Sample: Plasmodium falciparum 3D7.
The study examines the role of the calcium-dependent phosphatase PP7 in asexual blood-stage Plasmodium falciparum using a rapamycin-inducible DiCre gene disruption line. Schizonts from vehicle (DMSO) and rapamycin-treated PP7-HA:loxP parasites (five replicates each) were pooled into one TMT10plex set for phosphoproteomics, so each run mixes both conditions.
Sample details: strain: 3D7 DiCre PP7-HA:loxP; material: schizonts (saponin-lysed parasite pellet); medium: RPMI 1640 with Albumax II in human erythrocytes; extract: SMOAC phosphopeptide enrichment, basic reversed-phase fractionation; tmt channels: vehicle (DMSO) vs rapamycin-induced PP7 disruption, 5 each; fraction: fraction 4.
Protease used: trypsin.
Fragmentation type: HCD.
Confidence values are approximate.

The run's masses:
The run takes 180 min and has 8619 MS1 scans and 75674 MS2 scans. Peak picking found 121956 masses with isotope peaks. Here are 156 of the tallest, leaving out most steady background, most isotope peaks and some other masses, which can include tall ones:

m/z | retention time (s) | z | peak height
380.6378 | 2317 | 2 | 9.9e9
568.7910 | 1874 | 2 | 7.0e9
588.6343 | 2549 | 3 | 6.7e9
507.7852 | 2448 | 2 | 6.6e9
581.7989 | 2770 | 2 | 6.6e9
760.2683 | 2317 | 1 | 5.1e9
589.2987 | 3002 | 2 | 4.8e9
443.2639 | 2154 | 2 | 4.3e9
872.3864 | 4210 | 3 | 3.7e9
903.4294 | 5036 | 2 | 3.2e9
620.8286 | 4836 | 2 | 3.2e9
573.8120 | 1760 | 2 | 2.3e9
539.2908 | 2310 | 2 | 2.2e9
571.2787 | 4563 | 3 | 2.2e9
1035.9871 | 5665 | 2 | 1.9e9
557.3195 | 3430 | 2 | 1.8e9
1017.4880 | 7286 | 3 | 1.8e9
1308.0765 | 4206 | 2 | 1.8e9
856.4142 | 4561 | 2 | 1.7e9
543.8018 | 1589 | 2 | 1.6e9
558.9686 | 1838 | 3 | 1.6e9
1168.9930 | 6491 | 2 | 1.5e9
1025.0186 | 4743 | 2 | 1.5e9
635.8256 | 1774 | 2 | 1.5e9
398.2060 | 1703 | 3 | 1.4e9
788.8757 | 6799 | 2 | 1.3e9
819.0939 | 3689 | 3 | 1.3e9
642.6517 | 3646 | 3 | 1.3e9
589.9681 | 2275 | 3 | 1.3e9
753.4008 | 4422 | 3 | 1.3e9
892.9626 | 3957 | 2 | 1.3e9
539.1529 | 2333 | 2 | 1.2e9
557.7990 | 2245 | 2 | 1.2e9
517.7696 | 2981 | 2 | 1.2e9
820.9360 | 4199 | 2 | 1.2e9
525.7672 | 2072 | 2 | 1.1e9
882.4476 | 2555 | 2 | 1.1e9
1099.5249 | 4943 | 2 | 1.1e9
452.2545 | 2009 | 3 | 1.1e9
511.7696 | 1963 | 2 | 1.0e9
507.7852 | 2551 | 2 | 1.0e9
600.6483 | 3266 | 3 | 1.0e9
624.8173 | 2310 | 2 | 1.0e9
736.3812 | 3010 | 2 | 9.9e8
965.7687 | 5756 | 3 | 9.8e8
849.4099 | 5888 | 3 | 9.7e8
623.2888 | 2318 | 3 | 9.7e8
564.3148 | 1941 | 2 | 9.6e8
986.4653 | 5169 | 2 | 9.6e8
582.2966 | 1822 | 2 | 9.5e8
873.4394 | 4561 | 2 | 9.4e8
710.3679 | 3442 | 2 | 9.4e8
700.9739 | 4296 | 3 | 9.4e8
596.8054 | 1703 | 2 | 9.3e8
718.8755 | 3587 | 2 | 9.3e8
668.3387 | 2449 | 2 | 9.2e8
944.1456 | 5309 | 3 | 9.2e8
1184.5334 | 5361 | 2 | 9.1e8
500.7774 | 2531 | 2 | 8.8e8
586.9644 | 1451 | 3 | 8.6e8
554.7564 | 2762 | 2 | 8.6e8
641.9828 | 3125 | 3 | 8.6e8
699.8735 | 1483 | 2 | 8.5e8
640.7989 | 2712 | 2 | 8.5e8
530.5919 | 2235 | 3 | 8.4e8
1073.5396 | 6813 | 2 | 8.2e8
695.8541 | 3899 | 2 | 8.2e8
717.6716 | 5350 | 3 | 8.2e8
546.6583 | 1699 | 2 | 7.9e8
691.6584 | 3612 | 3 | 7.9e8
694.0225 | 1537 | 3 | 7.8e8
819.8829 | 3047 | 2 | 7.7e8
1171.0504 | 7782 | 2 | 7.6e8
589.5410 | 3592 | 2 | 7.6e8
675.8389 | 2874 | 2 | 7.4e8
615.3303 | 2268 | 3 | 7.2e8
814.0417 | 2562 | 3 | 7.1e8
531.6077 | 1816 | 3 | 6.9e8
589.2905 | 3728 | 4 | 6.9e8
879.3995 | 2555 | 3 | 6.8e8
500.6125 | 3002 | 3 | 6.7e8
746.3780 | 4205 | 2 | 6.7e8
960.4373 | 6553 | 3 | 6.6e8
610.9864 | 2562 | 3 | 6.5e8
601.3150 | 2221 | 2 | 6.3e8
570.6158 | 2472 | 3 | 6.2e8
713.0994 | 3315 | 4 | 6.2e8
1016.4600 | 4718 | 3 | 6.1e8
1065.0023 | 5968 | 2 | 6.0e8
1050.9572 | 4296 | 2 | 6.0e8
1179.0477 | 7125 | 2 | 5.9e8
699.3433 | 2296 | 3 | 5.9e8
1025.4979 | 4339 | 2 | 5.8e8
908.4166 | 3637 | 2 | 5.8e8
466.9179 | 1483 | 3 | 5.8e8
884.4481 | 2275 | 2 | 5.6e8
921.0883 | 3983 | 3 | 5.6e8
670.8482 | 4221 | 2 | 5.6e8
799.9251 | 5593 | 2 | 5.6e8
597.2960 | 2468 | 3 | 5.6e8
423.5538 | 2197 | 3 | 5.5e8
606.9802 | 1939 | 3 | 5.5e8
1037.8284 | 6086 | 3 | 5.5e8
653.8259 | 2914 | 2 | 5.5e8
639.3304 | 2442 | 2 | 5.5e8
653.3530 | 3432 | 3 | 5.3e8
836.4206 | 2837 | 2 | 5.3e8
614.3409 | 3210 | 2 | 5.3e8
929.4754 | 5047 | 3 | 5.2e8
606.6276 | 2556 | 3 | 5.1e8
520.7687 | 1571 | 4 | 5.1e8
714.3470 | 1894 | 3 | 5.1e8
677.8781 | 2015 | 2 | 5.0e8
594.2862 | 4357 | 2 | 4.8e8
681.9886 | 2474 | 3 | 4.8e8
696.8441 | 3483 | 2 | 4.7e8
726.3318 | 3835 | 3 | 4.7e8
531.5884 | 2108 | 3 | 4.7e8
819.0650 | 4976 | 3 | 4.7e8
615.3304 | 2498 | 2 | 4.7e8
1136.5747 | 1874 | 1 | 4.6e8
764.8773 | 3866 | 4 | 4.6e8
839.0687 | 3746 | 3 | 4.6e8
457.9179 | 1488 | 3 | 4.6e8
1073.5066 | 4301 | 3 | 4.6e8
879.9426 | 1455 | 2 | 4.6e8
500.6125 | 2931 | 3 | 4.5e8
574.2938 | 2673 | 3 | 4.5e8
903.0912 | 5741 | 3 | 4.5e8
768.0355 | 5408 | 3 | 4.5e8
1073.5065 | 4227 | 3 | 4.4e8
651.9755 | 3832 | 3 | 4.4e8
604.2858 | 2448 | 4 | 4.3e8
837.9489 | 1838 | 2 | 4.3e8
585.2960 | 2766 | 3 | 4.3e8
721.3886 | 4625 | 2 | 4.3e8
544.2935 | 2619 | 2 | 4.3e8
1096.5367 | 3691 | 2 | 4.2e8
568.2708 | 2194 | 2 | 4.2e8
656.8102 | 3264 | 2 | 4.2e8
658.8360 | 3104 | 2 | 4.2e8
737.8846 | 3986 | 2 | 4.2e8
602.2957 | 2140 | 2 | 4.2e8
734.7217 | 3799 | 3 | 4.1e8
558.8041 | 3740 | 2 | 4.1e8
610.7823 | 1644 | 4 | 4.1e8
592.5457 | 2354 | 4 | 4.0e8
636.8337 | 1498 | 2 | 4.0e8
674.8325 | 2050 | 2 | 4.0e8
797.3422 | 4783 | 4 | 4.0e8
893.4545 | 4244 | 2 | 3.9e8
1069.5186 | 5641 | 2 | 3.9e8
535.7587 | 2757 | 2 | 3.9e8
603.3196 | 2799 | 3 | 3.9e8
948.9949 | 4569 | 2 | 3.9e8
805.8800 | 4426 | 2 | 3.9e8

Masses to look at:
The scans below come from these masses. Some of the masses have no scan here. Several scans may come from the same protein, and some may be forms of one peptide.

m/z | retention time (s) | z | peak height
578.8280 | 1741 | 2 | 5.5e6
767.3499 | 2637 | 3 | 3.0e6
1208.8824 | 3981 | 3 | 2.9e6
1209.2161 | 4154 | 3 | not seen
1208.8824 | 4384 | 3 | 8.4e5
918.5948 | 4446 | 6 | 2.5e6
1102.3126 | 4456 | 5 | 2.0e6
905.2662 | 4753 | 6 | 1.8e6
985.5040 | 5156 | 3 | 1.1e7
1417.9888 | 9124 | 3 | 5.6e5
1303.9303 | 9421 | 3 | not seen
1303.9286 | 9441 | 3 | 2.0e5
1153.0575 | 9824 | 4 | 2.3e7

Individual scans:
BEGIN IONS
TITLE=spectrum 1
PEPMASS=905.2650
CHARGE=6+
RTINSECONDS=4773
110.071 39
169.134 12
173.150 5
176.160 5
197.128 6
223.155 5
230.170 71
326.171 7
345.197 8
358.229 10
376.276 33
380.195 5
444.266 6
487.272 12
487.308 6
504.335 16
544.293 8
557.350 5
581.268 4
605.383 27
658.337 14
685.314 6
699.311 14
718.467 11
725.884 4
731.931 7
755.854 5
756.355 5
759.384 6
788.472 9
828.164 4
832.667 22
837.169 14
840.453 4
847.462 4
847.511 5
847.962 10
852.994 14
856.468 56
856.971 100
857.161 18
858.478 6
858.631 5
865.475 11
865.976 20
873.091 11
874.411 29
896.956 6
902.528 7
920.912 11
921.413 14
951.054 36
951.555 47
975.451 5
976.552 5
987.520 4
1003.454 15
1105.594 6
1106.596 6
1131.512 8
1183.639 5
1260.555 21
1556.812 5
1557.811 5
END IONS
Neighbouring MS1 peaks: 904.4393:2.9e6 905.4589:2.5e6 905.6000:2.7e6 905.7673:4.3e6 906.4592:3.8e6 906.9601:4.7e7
Sequence: (tmt)-QEGNTDEQEHIQSDHHDDK(tmt)S(ph)NGNNEEPVELK(tmt)EEEITQK(tmt)
Confidence: moderate
Close rivals: (tmt)-QEGNTDEQEHIQS(ph)DHHDDK(tmt)SNGNNEEPVELK(tmt)EEEITQK(tmt) (very weak)
Positional isomers that this scan does not fully resolve.
Protein: RNA-binding protein, putative (PF3D7_0723900, Q8IBL4)
Ion assignments under the best match: 376.276 y1, 504.335 y2, 605.383 y3, 718.467 y4, 847.511 y5, 976.552 y6, 1105.594 y7, 731.931 y8++, 788.472 y9++, 852.994 y10++, 902.528 y11++, 951.054 y12++, 358.229 b1, 487.272 b2, 544.293 b3, 658.337 b4, 759.384 b5, 874.411 b6, 1003.454 b7, 1131.512 b8, 1260.555 b9, 699.311 b10++, 755.854 b11++, 920.912 b14++, 487.308 y2-NH3, 169.134 int PV-CO, 197.128 int PV, 326.171 int EPV, 380.195 int EHI, 110.071 Imm-H, 230.170 intact tag, 756.355 b11++ 13C, 921.413 b14++ 13C, 951.555 y12++ 13C, 1106.596 y7 13C

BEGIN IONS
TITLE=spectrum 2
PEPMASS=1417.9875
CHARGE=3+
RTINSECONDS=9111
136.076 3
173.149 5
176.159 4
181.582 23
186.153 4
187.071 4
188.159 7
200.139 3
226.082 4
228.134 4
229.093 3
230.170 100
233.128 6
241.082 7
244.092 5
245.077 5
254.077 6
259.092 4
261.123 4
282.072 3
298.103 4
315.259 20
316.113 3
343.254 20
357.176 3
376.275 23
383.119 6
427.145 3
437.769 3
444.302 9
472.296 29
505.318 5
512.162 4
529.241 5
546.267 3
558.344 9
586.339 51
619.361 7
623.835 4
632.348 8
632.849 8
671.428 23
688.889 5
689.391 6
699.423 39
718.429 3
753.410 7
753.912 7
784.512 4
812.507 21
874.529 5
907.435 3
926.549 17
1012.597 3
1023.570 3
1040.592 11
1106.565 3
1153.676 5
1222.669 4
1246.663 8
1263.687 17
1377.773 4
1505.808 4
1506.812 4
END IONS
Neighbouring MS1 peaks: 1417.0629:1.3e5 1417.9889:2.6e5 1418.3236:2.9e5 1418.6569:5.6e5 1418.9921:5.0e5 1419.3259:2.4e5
Sequence: (tmt)-IENLLNNLS(ph)S(ph)DEEEEGEVVEDEIPYERVNEK(tmt)
Confidence: very strong
Protein: RNA-binding protein, putative (PF3D7_0723900, Q8IBL4)
Ion assignments: 376.275 y1, 505.318 y2, 619.361 y3, 718.429 y4, 874.529 y5, 437.769 y5++, 1263.687 y8, 632.348 y8++, 688.889 y9++, 1505.808 y10, 753.410 y10++, 343.254 b1, 472.296 b2, 586.339 b3, 699.423 b4, 812.507 b5, 926.549 b6, 1040.592 b7, 1153.676 b8, 1246.663 y8-NH3, 623.835 y8-NH3++, 1023.570 b7-NH3, 315.259 a1, 444.302 a2, 558.344 a3, 671.428 a4, 784.512 a5, 1012.597 a7, 187.071 int EG, 200.139 int NL-CO, 226.082 int EN-H2O, 228.134 int NL, 229.093 int NN, 233.128 int PY-CO, 241.082 int EE-H2O, 244.092 int EN, 245.077 int DE, 259.092 int EE, 261.123 int PY, 298.103 int EEG-H2O, 316.113 int EEG, 357.176 int ENL, 546.267 int PYER, 136.076 Imm-Y, 230.170 intact tag, 632.849 y8++ 13C, 689.391 y9++ 13C, 753.912 y10++ 13C, 1506.812 y10 13C

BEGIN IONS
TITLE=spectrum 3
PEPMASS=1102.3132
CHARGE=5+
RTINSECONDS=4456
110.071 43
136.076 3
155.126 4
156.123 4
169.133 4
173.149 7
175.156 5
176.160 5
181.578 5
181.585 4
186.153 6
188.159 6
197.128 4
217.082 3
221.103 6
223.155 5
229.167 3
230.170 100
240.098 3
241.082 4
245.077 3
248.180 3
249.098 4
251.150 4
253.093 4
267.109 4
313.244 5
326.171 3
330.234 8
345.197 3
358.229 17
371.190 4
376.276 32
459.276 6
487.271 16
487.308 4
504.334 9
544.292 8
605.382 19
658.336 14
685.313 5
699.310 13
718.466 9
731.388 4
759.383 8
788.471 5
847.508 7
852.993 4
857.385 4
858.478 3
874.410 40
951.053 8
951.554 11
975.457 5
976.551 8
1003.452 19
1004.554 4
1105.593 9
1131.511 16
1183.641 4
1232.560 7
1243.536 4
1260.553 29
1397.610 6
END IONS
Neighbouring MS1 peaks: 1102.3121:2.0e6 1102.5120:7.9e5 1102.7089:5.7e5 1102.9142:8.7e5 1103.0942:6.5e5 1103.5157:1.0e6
Sequence: (tmt)-QEGNTDEQEHIQS(ph)DHHDDK(tmt)S(ph)NGNNEEPVELK(tmt)EEEITQK(tmt) at M+1
Confidence: moderate
Close rivals: (tmt)-QEGNTDEQEHIQS(ph)DHHDDK(tmt)S(ph)N(deam)GNNEEPVELK(tmt)EEEITQK(tmt) (very weak)
Deamidation and a 13C precursor both add about 1 Da.
Protein: RNA-binding protein, putative (PF3D7_0723900, Q8IBL4)
Ion assignments under the best match: 376.276 y1, 504.334 y2, 605.382 y3, 718.466 y4, 847.508 y5, 976.551 y6, 1105.593 y7, 788.471 y9++, 852.993 y10++, 951.053 y12++, 358.229 b1, 487.271 b2, 544.292 b3, 658.336 b4, 759.383 b5, 874.410 b6, 1003.452 b7, 1131.511 b8, 1260.553 b9, 1397.610 b10, 699.310 b10++, 487.308 y2-NH3, 857.385 b6-NH3, 1243.536 b9-NH3, 330.234 a1, 459.276 a2, 731.388 a5, 975.457 a7, 1232.560 a9, 169.133 int PV-CO, 197.128 int PV, 217.082 int TD, 223.155 int HI-CO, 245.077 int DE, 249.098 int EH-H2O, 251.150 int HI, 253.093 int DH, 267.109 int EH, 326.171 int EPV, 110.071 Imm-H, 230.170 intact tag, 951.554 y12++ 13C

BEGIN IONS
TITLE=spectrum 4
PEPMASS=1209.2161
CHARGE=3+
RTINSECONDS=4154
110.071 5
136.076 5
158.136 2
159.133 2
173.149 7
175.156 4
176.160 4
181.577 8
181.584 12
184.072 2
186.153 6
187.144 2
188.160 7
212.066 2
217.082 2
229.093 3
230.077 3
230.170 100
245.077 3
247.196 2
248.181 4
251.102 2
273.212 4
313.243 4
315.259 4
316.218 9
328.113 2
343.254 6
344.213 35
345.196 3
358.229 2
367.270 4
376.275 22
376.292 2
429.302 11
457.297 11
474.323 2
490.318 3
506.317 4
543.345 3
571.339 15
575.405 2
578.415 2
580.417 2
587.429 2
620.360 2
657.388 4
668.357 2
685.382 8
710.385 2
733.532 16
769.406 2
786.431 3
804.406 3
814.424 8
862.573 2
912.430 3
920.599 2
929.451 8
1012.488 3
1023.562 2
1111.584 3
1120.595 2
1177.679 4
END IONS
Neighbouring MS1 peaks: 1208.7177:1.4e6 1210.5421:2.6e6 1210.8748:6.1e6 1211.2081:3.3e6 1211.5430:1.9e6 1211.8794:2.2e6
Sequence: (tmt)-NINNEDTNNDETIDY(ph)DEEGEEEK(tmt)K(tmt) at M+1
Confidence: weak
Close rivals: (tmt)-NINNEDT(ph)NNDETIDYDEEGEEEK(tmt)K(tmt) at M+1 (very weak); (tmt)-NINNEDTNNDET(ph)IDYDEEGEEEK(tmt)K(tmt) at M+1 (very weak)
Positional isomers that this scan does not fully resolve.
Protein: RNA-binding protein, putative (PF3D7_0723900, Q8IBL4)
Ion assignments under the best match: 376.275 y1, 733.532 y2, 367.270 y2++, 862.573 y3, 1177.679 y6, 344.213 b1, 457.297 b2, 571.339 b3, 685.382 b4, 814.424 b5, 929.451 b6, 668.357 b4-NH3, 912.430 b6-NH3, 1012.488 b7-H2O, 316.218 a1, 429.302 a2, 543.345 a3, 657.388 a4, 786.431 a5, 217.082 int DT, 229.093 int NN, 230.077 int ND, 245.077 int ED, 136.076 Imm-Y, 230.170 intact tag

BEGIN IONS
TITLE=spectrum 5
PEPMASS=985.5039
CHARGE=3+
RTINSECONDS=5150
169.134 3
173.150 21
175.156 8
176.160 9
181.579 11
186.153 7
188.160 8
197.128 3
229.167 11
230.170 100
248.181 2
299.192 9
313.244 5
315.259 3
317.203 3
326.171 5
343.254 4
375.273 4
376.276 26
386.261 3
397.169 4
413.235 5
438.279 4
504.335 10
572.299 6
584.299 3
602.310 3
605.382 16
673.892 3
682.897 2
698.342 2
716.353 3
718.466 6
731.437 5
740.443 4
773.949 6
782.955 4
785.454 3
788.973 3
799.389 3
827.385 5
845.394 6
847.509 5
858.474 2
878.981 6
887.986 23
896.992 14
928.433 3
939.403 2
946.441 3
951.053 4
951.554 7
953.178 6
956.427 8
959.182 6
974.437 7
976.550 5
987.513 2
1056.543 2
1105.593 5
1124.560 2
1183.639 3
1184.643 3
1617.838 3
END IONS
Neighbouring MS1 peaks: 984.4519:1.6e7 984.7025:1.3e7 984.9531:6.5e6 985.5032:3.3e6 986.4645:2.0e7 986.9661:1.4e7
Sequence: (tmt)-S(ph)NGNNEEPVELK(tmt)EEEITQK(tmt)
Confidence: very strong
Protein: RNA-binding protein, putative (PF3D7_0723900, Q8IBL4)
Ion assignments: 376.276 y1, 504.335 y2, 605.382 y3, 718.466 y4, 847.509 y5, 976.550 y6, 1105.593 y7, 951.053 y12++, 397.169 b1, 413.235 b2-H3PO4, 584.299 b4-H3PO4, 698.342 b5-H3PO4, 827.385 b6-H3PO4, 956.427 b7-H3PO4, 326.171 int EPV, 230.170 intact tag, 951.554 y12++ 13C

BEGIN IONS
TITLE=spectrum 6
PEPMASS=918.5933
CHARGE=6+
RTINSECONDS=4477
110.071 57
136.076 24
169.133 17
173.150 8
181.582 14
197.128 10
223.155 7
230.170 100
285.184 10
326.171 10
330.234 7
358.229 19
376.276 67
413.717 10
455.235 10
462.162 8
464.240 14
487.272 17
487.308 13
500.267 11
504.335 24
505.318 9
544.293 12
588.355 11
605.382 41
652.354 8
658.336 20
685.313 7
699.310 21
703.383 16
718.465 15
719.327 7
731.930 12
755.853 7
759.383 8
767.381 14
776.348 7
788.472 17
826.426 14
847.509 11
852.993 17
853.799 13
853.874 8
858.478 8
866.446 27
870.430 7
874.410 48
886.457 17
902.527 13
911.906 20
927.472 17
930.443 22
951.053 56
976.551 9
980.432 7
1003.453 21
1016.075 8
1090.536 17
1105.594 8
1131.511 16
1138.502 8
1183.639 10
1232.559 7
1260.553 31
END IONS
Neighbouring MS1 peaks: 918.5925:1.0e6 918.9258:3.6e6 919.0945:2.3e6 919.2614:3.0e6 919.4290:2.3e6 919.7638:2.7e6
Relative to scan 5, the neutral mass is about 2552.03 Da heavier. Shared peaks include that scan's y1, y2, y3, y4, y5, y6, y7 and y12++.
Sequence: (tmt)-QEGNTDEQEHIQS(ph)DHHDDK(tmt)S(ph)NGNNEEPVELK(tmt)EEEITQK(tmt)
Confidence: very strong
Protein: RNA-binding protein, putative (PF3D7_0723900, Q8IBL4)
Ion assignments: 376.276 y1, 504.335 y2, 605.382 y3, 718.465 y4, 847.509 y5, 976.551 y6, 1105.594 y7, 731.930 y8++, 788.472 y9++, 852.993 y10++, 902.527 y11++, 951.053 y12++, 358.229 b1, 487.272 b2, 544.293 b3, 658.336 b4, 759.383 b5, 874.410 b6, 1003.453 b7, 1131.511 b8, 1260.553 b9, 699.310 b10++, 755.853 b11++, 487.308 y2-NH3, 588.355 y3-NH3, 911.906 b14-H3PO4++, 980.432 b15-H3PO4++, 330.234 a1, 1232.559 a9, 169.133 int PV-CO, 197.128 int PV, 326.171 int EPV, 110.071 Imm-H, 230.170 intact tag

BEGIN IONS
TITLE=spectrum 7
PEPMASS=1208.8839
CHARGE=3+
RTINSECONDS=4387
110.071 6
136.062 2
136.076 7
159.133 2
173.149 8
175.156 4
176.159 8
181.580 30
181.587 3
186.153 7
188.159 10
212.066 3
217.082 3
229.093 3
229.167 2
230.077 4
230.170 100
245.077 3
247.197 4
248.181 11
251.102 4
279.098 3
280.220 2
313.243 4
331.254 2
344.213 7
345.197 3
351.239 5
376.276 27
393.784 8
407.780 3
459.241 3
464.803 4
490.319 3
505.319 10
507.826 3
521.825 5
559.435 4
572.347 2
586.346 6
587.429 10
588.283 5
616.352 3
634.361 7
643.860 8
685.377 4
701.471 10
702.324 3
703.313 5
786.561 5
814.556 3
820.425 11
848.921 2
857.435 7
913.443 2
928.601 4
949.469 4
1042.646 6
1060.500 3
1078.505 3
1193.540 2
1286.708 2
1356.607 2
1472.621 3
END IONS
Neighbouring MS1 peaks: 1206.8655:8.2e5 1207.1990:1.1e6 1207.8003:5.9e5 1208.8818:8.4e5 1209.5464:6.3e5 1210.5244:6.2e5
Sequence: (tmt)-K(tmt)NINNEDT(ph)NNDETIDYDEEGEEEK(tmt)
Confidence: strong
Close rivals: (tmt)-K(tmt)NINNEDTNNDET(ph)IDYDEEGEEEK(tmt) (very weak)
Positional isomers that this scan does not fully resolve.
Protein: RNA-binding protein, putative (PF3D7_0723900, Q8IBL4)
Ion assignments under the best match: 376.276 y1, 505.319 y2, 634.361 y3, 820.425 y5, 949.469 y6, 1078.505 y7, 1193.540 y8, 1356.607 y9, 587.429 b1, 701.471 b2, 351.239 b2++, 814.556 b3, 407.780 b3++, 928.601 b4, 464.803 b4++, 1042.646 b5, 521.825 b5++, 586.346 b6++, 1286.708 b7, 643.860 b7++, 616.352 y3-H2O, 1060.500 y7-H2O, 685.377 b8-H3PO4++, 559.435 a1, 786.561 a3, 136.076 Imm-Y, 230.170 intact tag

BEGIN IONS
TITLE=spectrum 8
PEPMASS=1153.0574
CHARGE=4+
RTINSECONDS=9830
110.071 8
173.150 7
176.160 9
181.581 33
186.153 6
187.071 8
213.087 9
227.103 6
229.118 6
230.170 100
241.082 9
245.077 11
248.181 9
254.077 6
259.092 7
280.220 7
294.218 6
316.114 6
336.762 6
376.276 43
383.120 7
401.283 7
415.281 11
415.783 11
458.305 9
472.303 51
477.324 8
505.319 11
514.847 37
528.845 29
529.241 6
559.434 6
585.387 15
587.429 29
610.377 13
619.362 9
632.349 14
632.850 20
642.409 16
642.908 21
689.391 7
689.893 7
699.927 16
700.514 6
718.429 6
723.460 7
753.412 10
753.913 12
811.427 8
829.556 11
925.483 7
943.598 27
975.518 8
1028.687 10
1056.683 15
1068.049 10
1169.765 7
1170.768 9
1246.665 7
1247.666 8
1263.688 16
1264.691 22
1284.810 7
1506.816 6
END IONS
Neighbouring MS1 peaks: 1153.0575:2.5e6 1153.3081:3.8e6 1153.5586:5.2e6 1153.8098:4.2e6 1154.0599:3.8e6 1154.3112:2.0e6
Compared with scan 2, the neutral mass is about 357.26 Da heavier. Recurring here: that scan's y1, y2, y3, y4, y8, y8++ and y10++. Moved by the same mass: that scan's b1 to 700.514 (b2 here), b2 to 829.556 (b3 here), b3 to 943.598 (b4 here), b4 to 1056.683 (b5 here), b5 to 1169.765 (b6 here).
Sequence: (tmt)-K(tmt)IENLLNNLS(ph)S(ph)DEEEEGEVVEDEIPYERVNEK(tmt)
Confidence: strong
Protein: RNA-binding protein, putative (PF3D7_0723900, Q8IBL4)
Ion assignments: 376.276 y1, 505.319 y2, 619.362 y3, 718.429 y4, 1263.688 y8, 632.349 y8++, 753.412 y10++, 587.429 b1, 294.218 b1++, 700.514 b2, 829.556 b3, 415.281 b3++, 943.598 b4, 472.303 b4++, 1056.683 b5, 528.845 b5++, 1169.765 b6, 585.387 b6++, 642.409 b7++, 1246.665 y8-NH3, 559.434 a1, 1028.687 a5, 316.114 int EEG, 230.170 intact tag, 415.783 b3++ 13C, 632.850 y8++ 13C, 642.908 b7++ 13C, 753.913 y10++ 13C, 1170.768 b6 13C, 1247.666 y8-NH3 13C, 1264.691 y8 13C

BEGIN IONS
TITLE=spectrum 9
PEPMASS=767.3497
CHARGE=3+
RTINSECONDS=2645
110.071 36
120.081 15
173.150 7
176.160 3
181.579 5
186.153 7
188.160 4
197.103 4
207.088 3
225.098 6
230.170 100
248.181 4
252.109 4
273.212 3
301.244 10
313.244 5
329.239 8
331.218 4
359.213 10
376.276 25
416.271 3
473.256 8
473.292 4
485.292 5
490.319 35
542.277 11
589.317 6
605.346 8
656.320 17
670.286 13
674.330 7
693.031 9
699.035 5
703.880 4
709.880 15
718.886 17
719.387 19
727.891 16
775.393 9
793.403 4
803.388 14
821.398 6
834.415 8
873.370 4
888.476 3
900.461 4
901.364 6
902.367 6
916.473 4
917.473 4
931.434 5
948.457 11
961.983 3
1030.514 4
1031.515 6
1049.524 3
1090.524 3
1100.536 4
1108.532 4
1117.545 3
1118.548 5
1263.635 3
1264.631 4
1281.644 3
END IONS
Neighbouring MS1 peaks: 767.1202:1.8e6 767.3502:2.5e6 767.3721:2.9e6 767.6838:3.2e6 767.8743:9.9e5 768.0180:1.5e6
Sequence: (tmt)-ENS(ph)NFINSHNDNDNK(tmt)
Confidence: strong
Close rivals: (tmt)-ENSNFINS(ph)HNDNDNK(tmt) (very weak)
Positional isomers that this scan does not fully resolve.
Protein: RNA-binding protein, putative (PF3D7_0723900, Q8IBL4)
Ion assignments under the best match: 376.276 y1, 490.319 y2, 605.346 y3, 719.387 y4, 834.415 y5, 948.457 y6, 359.213 b1, 473.256 b2, 901.364 b5, 473.292 y2-NH3, 931.434 y6-NH3, 542.277 b3-H3PO4, 656.320 b4-H3PO4, 803.388 b5-H3PO4, 916.473 b6-H3PO4, 1030.514 b7-H3PO4, 1117.545 b8-H3PO4, 331.218 a1, 873.370 a5, 197.103 int SH-CO, 207.088 int SH-H2O, 225.098 int SH, 252.109 int HN, 110.071 Imm-H, 120.081 Imm-F, 230.170 intact tag, 902.367 b5 13C, 917.473 b6-H3PO4 13C

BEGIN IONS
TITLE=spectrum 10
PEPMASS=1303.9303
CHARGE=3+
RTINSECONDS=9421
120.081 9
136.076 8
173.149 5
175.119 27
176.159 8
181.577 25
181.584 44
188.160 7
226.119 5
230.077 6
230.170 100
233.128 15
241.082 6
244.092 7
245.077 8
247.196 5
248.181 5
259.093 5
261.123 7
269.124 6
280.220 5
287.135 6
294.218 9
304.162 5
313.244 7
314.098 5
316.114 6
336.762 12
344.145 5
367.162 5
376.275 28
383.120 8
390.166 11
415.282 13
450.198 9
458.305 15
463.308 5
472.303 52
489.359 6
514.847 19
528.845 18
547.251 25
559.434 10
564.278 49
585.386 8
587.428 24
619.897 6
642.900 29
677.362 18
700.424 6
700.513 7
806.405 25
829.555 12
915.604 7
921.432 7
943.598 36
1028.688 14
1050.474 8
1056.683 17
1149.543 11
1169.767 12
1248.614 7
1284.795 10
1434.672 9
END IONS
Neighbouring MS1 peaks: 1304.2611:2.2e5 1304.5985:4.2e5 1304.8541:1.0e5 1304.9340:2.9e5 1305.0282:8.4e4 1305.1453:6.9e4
Compared with scan 8, this peptide measures about 699.43 Da lighter. Shared peaks include scan 8's b3, b3++, b4, b4++, b5, b5++, b6 and b6++.
Sequence: (tmt)-K(tmt)IENLLNNLS(ph)S(ph)DEEEEGEVVEDEIPYER
Confidence: strong
Protein: RNA-binding protein, putative (PF3D7_0723900, Q8IBL4)
Ion assignments: 175.119 y1, 304.162 y2, 564.278 y4, 677.362 y5, 806.405 y6, 921.432 y7, 1050.474 y8, 1149.543 y9, 1248.614 y10, 1434.672 y12, 587.428 b1, 294.218 b1++, 700.513 b2, 829.555 b3, 415.282 b3++, 943.598 b4, 472.303 b4++, 1056.683 b5, 528.845 b5++, 1169.767 b6, 585.386 b6++, 287.135 y2-NH3, 450.198 y3-NH3, 547.251 y4-NH3, 559.434 a1, 915.604 a4, 1028.688 a5, 233.128 int PY-CO, 241.082 int EE-H2O, 244.092 int EN, 245.077 int DE, 259.093 int EE, 261.123 int PY, 316.114 int EEG, 344.145 int VED, 390.166 int PYE, 136.076 Imm-Y, 230.170 intact tag

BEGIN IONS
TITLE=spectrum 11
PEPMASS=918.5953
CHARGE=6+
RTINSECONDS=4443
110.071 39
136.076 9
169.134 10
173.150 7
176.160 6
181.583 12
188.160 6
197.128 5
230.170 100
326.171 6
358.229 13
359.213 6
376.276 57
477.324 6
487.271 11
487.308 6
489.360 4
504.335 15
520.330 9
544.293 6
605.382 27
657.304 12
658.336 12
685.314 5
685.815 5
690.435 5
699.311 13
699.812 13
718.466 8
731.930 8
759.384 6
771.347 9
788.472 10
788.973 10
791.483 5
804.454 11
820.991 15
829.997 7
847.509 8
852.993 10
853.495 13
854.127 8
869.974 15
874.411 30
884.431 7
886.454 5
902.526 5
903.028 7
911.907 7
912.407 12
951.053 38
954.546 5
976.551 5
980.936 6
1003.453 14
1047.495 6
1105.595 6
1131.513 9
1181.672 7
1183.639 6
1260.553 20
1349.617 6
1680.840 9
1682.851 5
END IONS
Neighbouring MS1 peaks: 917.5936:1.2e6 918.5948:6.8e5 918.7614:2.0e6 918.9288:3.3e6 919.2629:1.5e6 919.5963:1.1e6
The same precursor as scan 6. The peaks in common include that scan's y5, y6, y7, y8++, y9++, y10++, y11++ and y12++.
Sequence: (tmt)-QEGNTDEQEHIQS(ph)DHHDDK(tmt)S(ph)NGNNEEPVELK(tmt)EEEITQK(tmt)
Confidence: very strong
Protein: RNA-binding protein, putative (PF3D7_0723900, Q8IBL4)
Ion assignments: 376.276 y1, 504.335 y2, 605.382 y3, 718.466 y4, 847.509 y5, 976.551 y6, 1105.595 y7, 731.930 y8++, 788.472 y9++, 852.993 y10++, 902.526 y11++, 951.053 y12++, 358.229 b1, 487.271 b2, 544.293 b3, 658.336 b4, 759.384 b5, 874.411 b6, 1003.453 b7, 1131.513 b8, 1260.553 b9, 699.311 b10++, 487.308 y2-NH3, 911.907 b14-H3PO4++, 169.134 int PV-CO, 197.128 int PV, 326.171 int EPV, 110.071 Imm-H, 230.170 intact tag, 699.812 b10++ 13C, 788.973 y9++ 13C, 853.495 y10++ 13C, 903.028 y11++ 13C, 912.407 b14-H3PO4++ 13C

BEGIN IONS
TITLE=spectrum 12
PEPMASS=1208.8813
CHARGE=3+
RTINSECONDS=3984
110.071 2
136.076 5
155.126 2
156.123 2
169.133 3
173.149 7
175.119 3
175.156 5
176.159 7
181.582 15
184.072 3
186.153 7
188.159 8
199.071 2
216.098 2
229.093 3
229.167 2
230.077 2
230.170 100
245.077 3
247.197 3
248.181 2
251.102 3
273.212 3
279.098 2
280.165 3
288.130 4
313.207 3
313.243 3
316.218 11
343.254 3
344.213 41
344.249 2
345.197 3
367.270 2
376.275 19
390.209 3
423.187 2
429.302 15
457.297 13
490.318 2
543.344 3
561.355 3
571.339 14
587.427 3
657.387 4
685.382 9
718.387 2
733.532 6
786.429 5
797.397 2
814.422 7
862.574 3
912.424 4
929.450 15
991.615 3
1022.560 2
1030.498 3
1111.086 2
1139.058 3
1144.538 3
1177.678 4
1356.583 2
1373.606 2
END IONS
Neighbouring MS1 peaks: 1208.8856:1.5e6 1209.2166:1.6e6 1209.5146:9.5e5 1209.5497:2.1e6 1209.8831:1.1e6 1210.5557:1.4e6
Sequence: (tmt)-NINNEDTNNDETIDY(ph)DEEGEEEK(tmt)K(tmt)
Confidence: moderate
Close rivals: (tmt)-NINNEDTNNDET(ph)IDYDEEGEEEK(tmt)K(tmt) (very weak)
Positional isomers that this scan does not fully resolve.
Protein: RNA-binding protein, putative (PF3D7_0723900, Q8IBL4)
Ion assignments under the best match: 376.275 y1, 733.532 y2, 367.270 y2++, 862.574 y3, 991.615 y4, 1177.678 y6, 718.387 y8++, 344.213 b1, 457.297 b2, 571.339 b3, 685.382 b4, 814.422 b5, 929.450 b6, 1030.498 b7, 1144.538 b8, 1373.606 b10, 797.397 b5-NH3, 912.424 b6-NH3, 1356.583 b10-NH3, 316.218 a1, 429.302 a2, 543.344 a3, 657.387 a4, 786.429 a5, 216.098 int TN, 229.093 int NN, 230.077 int ND, 245.077 int ED, 136.076 Imm-Y, 230.170 intact tag

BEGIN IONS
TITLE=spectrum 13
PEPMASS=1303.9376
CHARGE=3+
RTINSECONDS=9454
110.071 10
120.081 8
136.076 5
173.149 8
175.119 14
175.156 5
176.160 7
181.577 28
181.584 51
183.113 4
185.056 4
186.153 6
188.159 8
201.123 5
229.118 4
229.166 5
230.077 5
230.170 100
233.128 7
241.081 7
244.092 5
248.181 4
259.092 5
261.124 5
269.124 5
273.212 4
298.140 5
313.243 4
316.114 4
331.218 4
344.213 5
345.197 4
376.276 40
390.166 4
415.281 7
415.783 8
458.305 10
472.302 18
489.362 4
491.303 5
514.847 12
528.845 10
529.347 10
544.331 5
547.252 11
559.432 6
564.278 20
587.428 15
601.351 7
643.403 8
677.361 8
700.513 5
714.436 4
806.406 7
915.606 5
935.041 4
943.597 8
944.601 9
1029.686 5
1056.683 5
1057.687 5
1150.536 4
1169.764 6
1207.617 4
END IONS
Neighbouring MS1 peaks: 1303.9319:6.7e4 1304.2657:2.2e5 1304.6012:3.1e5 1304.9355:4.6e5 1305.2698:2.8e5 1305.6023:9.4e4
Same precursor as scan 10. Shared peaks include that scan's b4++, b5, b5++, b6, y1, y4, y5 and y6.
Sequence: (tmt)-K(tmt)IENLLNNLS(ph)S(ph)DEEEEGEVVEDEIPYER
Confidence: strong
Protein: RNA-binding protein, putative (PF3D7_0723900, Q8IBL4)
Ion assignments: 175.119 y1, 564.278 y4, 677.361 y5, 806.406 y6, 587.428 b1, 700.513 b2, 415.281 b3++, 943.597 b4, 472.302 b4++, 1056.683 b5, 528.845 b5++, 1169.764 b6, 547.252 y4-NH3, 559.432 a1, 915.606 a4, 316.114 int EEG, 390.166 int PYE, 136.076 Imm-Y, 230.170 intact tag, 529.347 b5++ 13C, 944.601 b4 13C, 1057.687 b5 13C

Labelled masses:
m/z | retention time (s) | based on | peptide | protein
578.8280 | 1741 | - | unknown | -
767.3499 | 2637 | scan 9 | (tmt)-ENS(ph)NFINSHNDNDNK(tmt) (site uncertain) | RNA-binding protein, putative (Q8IBL4)
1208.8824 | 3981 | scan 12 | (tmt)-NINNEDTNNDETIDY(ph)DEEGEEEK(tmt)K(tmt) (site uncertain) | RNA-binding protein, putative (Q8IBL4)
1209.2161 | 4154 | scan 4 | (tmt)-NINNEDTNNDETIDY(ph)DEEGEEEK(tmt)K(tmt) at M+1 (site uncertain) | RNA-binding protein, putative (Q8IBL4)
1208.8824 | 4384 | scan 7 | (tmt)-K(tmt)NINNEDT(ph)NNDETIDYDEEGEEEK(tmt) (site uncertain) | RNA-binding protein, putative (Q8IBL4)
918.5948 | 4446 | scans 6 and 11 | (tmt)-QEGNTDEQEHIQS(ph)DHHDDK(tmt)S(ph)NGNNEEPVELK(tmt)EEEITQK(tmt) | RNA-binding protein, putative (Q8IBL4)
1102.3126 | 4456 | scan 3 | (tmt)-QEGNTDEQEHIQS(ph)DHHDDK(tmt)S(ph)NGNNEEPVELK(tmt)EEEITQK(tmt) at M+1 (uncertain) | RNA-binding protein, putative (Q8IBL4)
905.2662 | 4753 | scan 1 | (tmt)-QEGNTDEQEHIQSDHHDDK(tmt)S(ph)NGNNEEPVELK(tmt)EEEITQK(tmt) (site uncertain) | RNA-binding protein, putative (Q8IBL4)
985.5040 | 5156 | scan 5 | (tmt)-S(ph)NGNNEEPVELK(tmt)EEEITQK(tmt) | RNA-binding protein, putative (Q8IBL4)
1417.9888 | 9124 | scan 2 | (tmt)-IENLLNNLS(ph)S(ph)DEEEEGEVVEDEIPYERVNEK(tmt) | RNA-binding protein, putative (Q8IBL4)
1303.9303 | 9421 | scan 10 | (tmt)-K(tmt)IENLLNNLS(ph)S(ph)DEEEEGEVVEDEIPYER | RNA-binding protein, putative (Q8IBL4)
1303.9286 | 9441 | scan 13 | (tmt)-K(tmt)IENLLNNLS(ph)S(ph)DEEEEGEVVEDEIPYER | RNA-binding protein, putative (Q8IBL4)
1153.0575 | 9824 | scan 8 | (tmt)-K(tmt)IENLLNNLS(ph)S(ph)DEEEEGEVVEDEIPYERVNEK(tmt) | RNA-binding protein, putative (Q8IBL4)

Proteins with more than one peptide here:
- Scans 1, 2, 3, 4, 5, 6, 7, 8, 9, 10, 11, 12 and 13: 8 peptides of RNA-binding protein, putative (PF3D7_0723900, Q8IBL4). These scans cover residues 11-35, 86-117, 538-552 and 703-740 of its 1222 residues.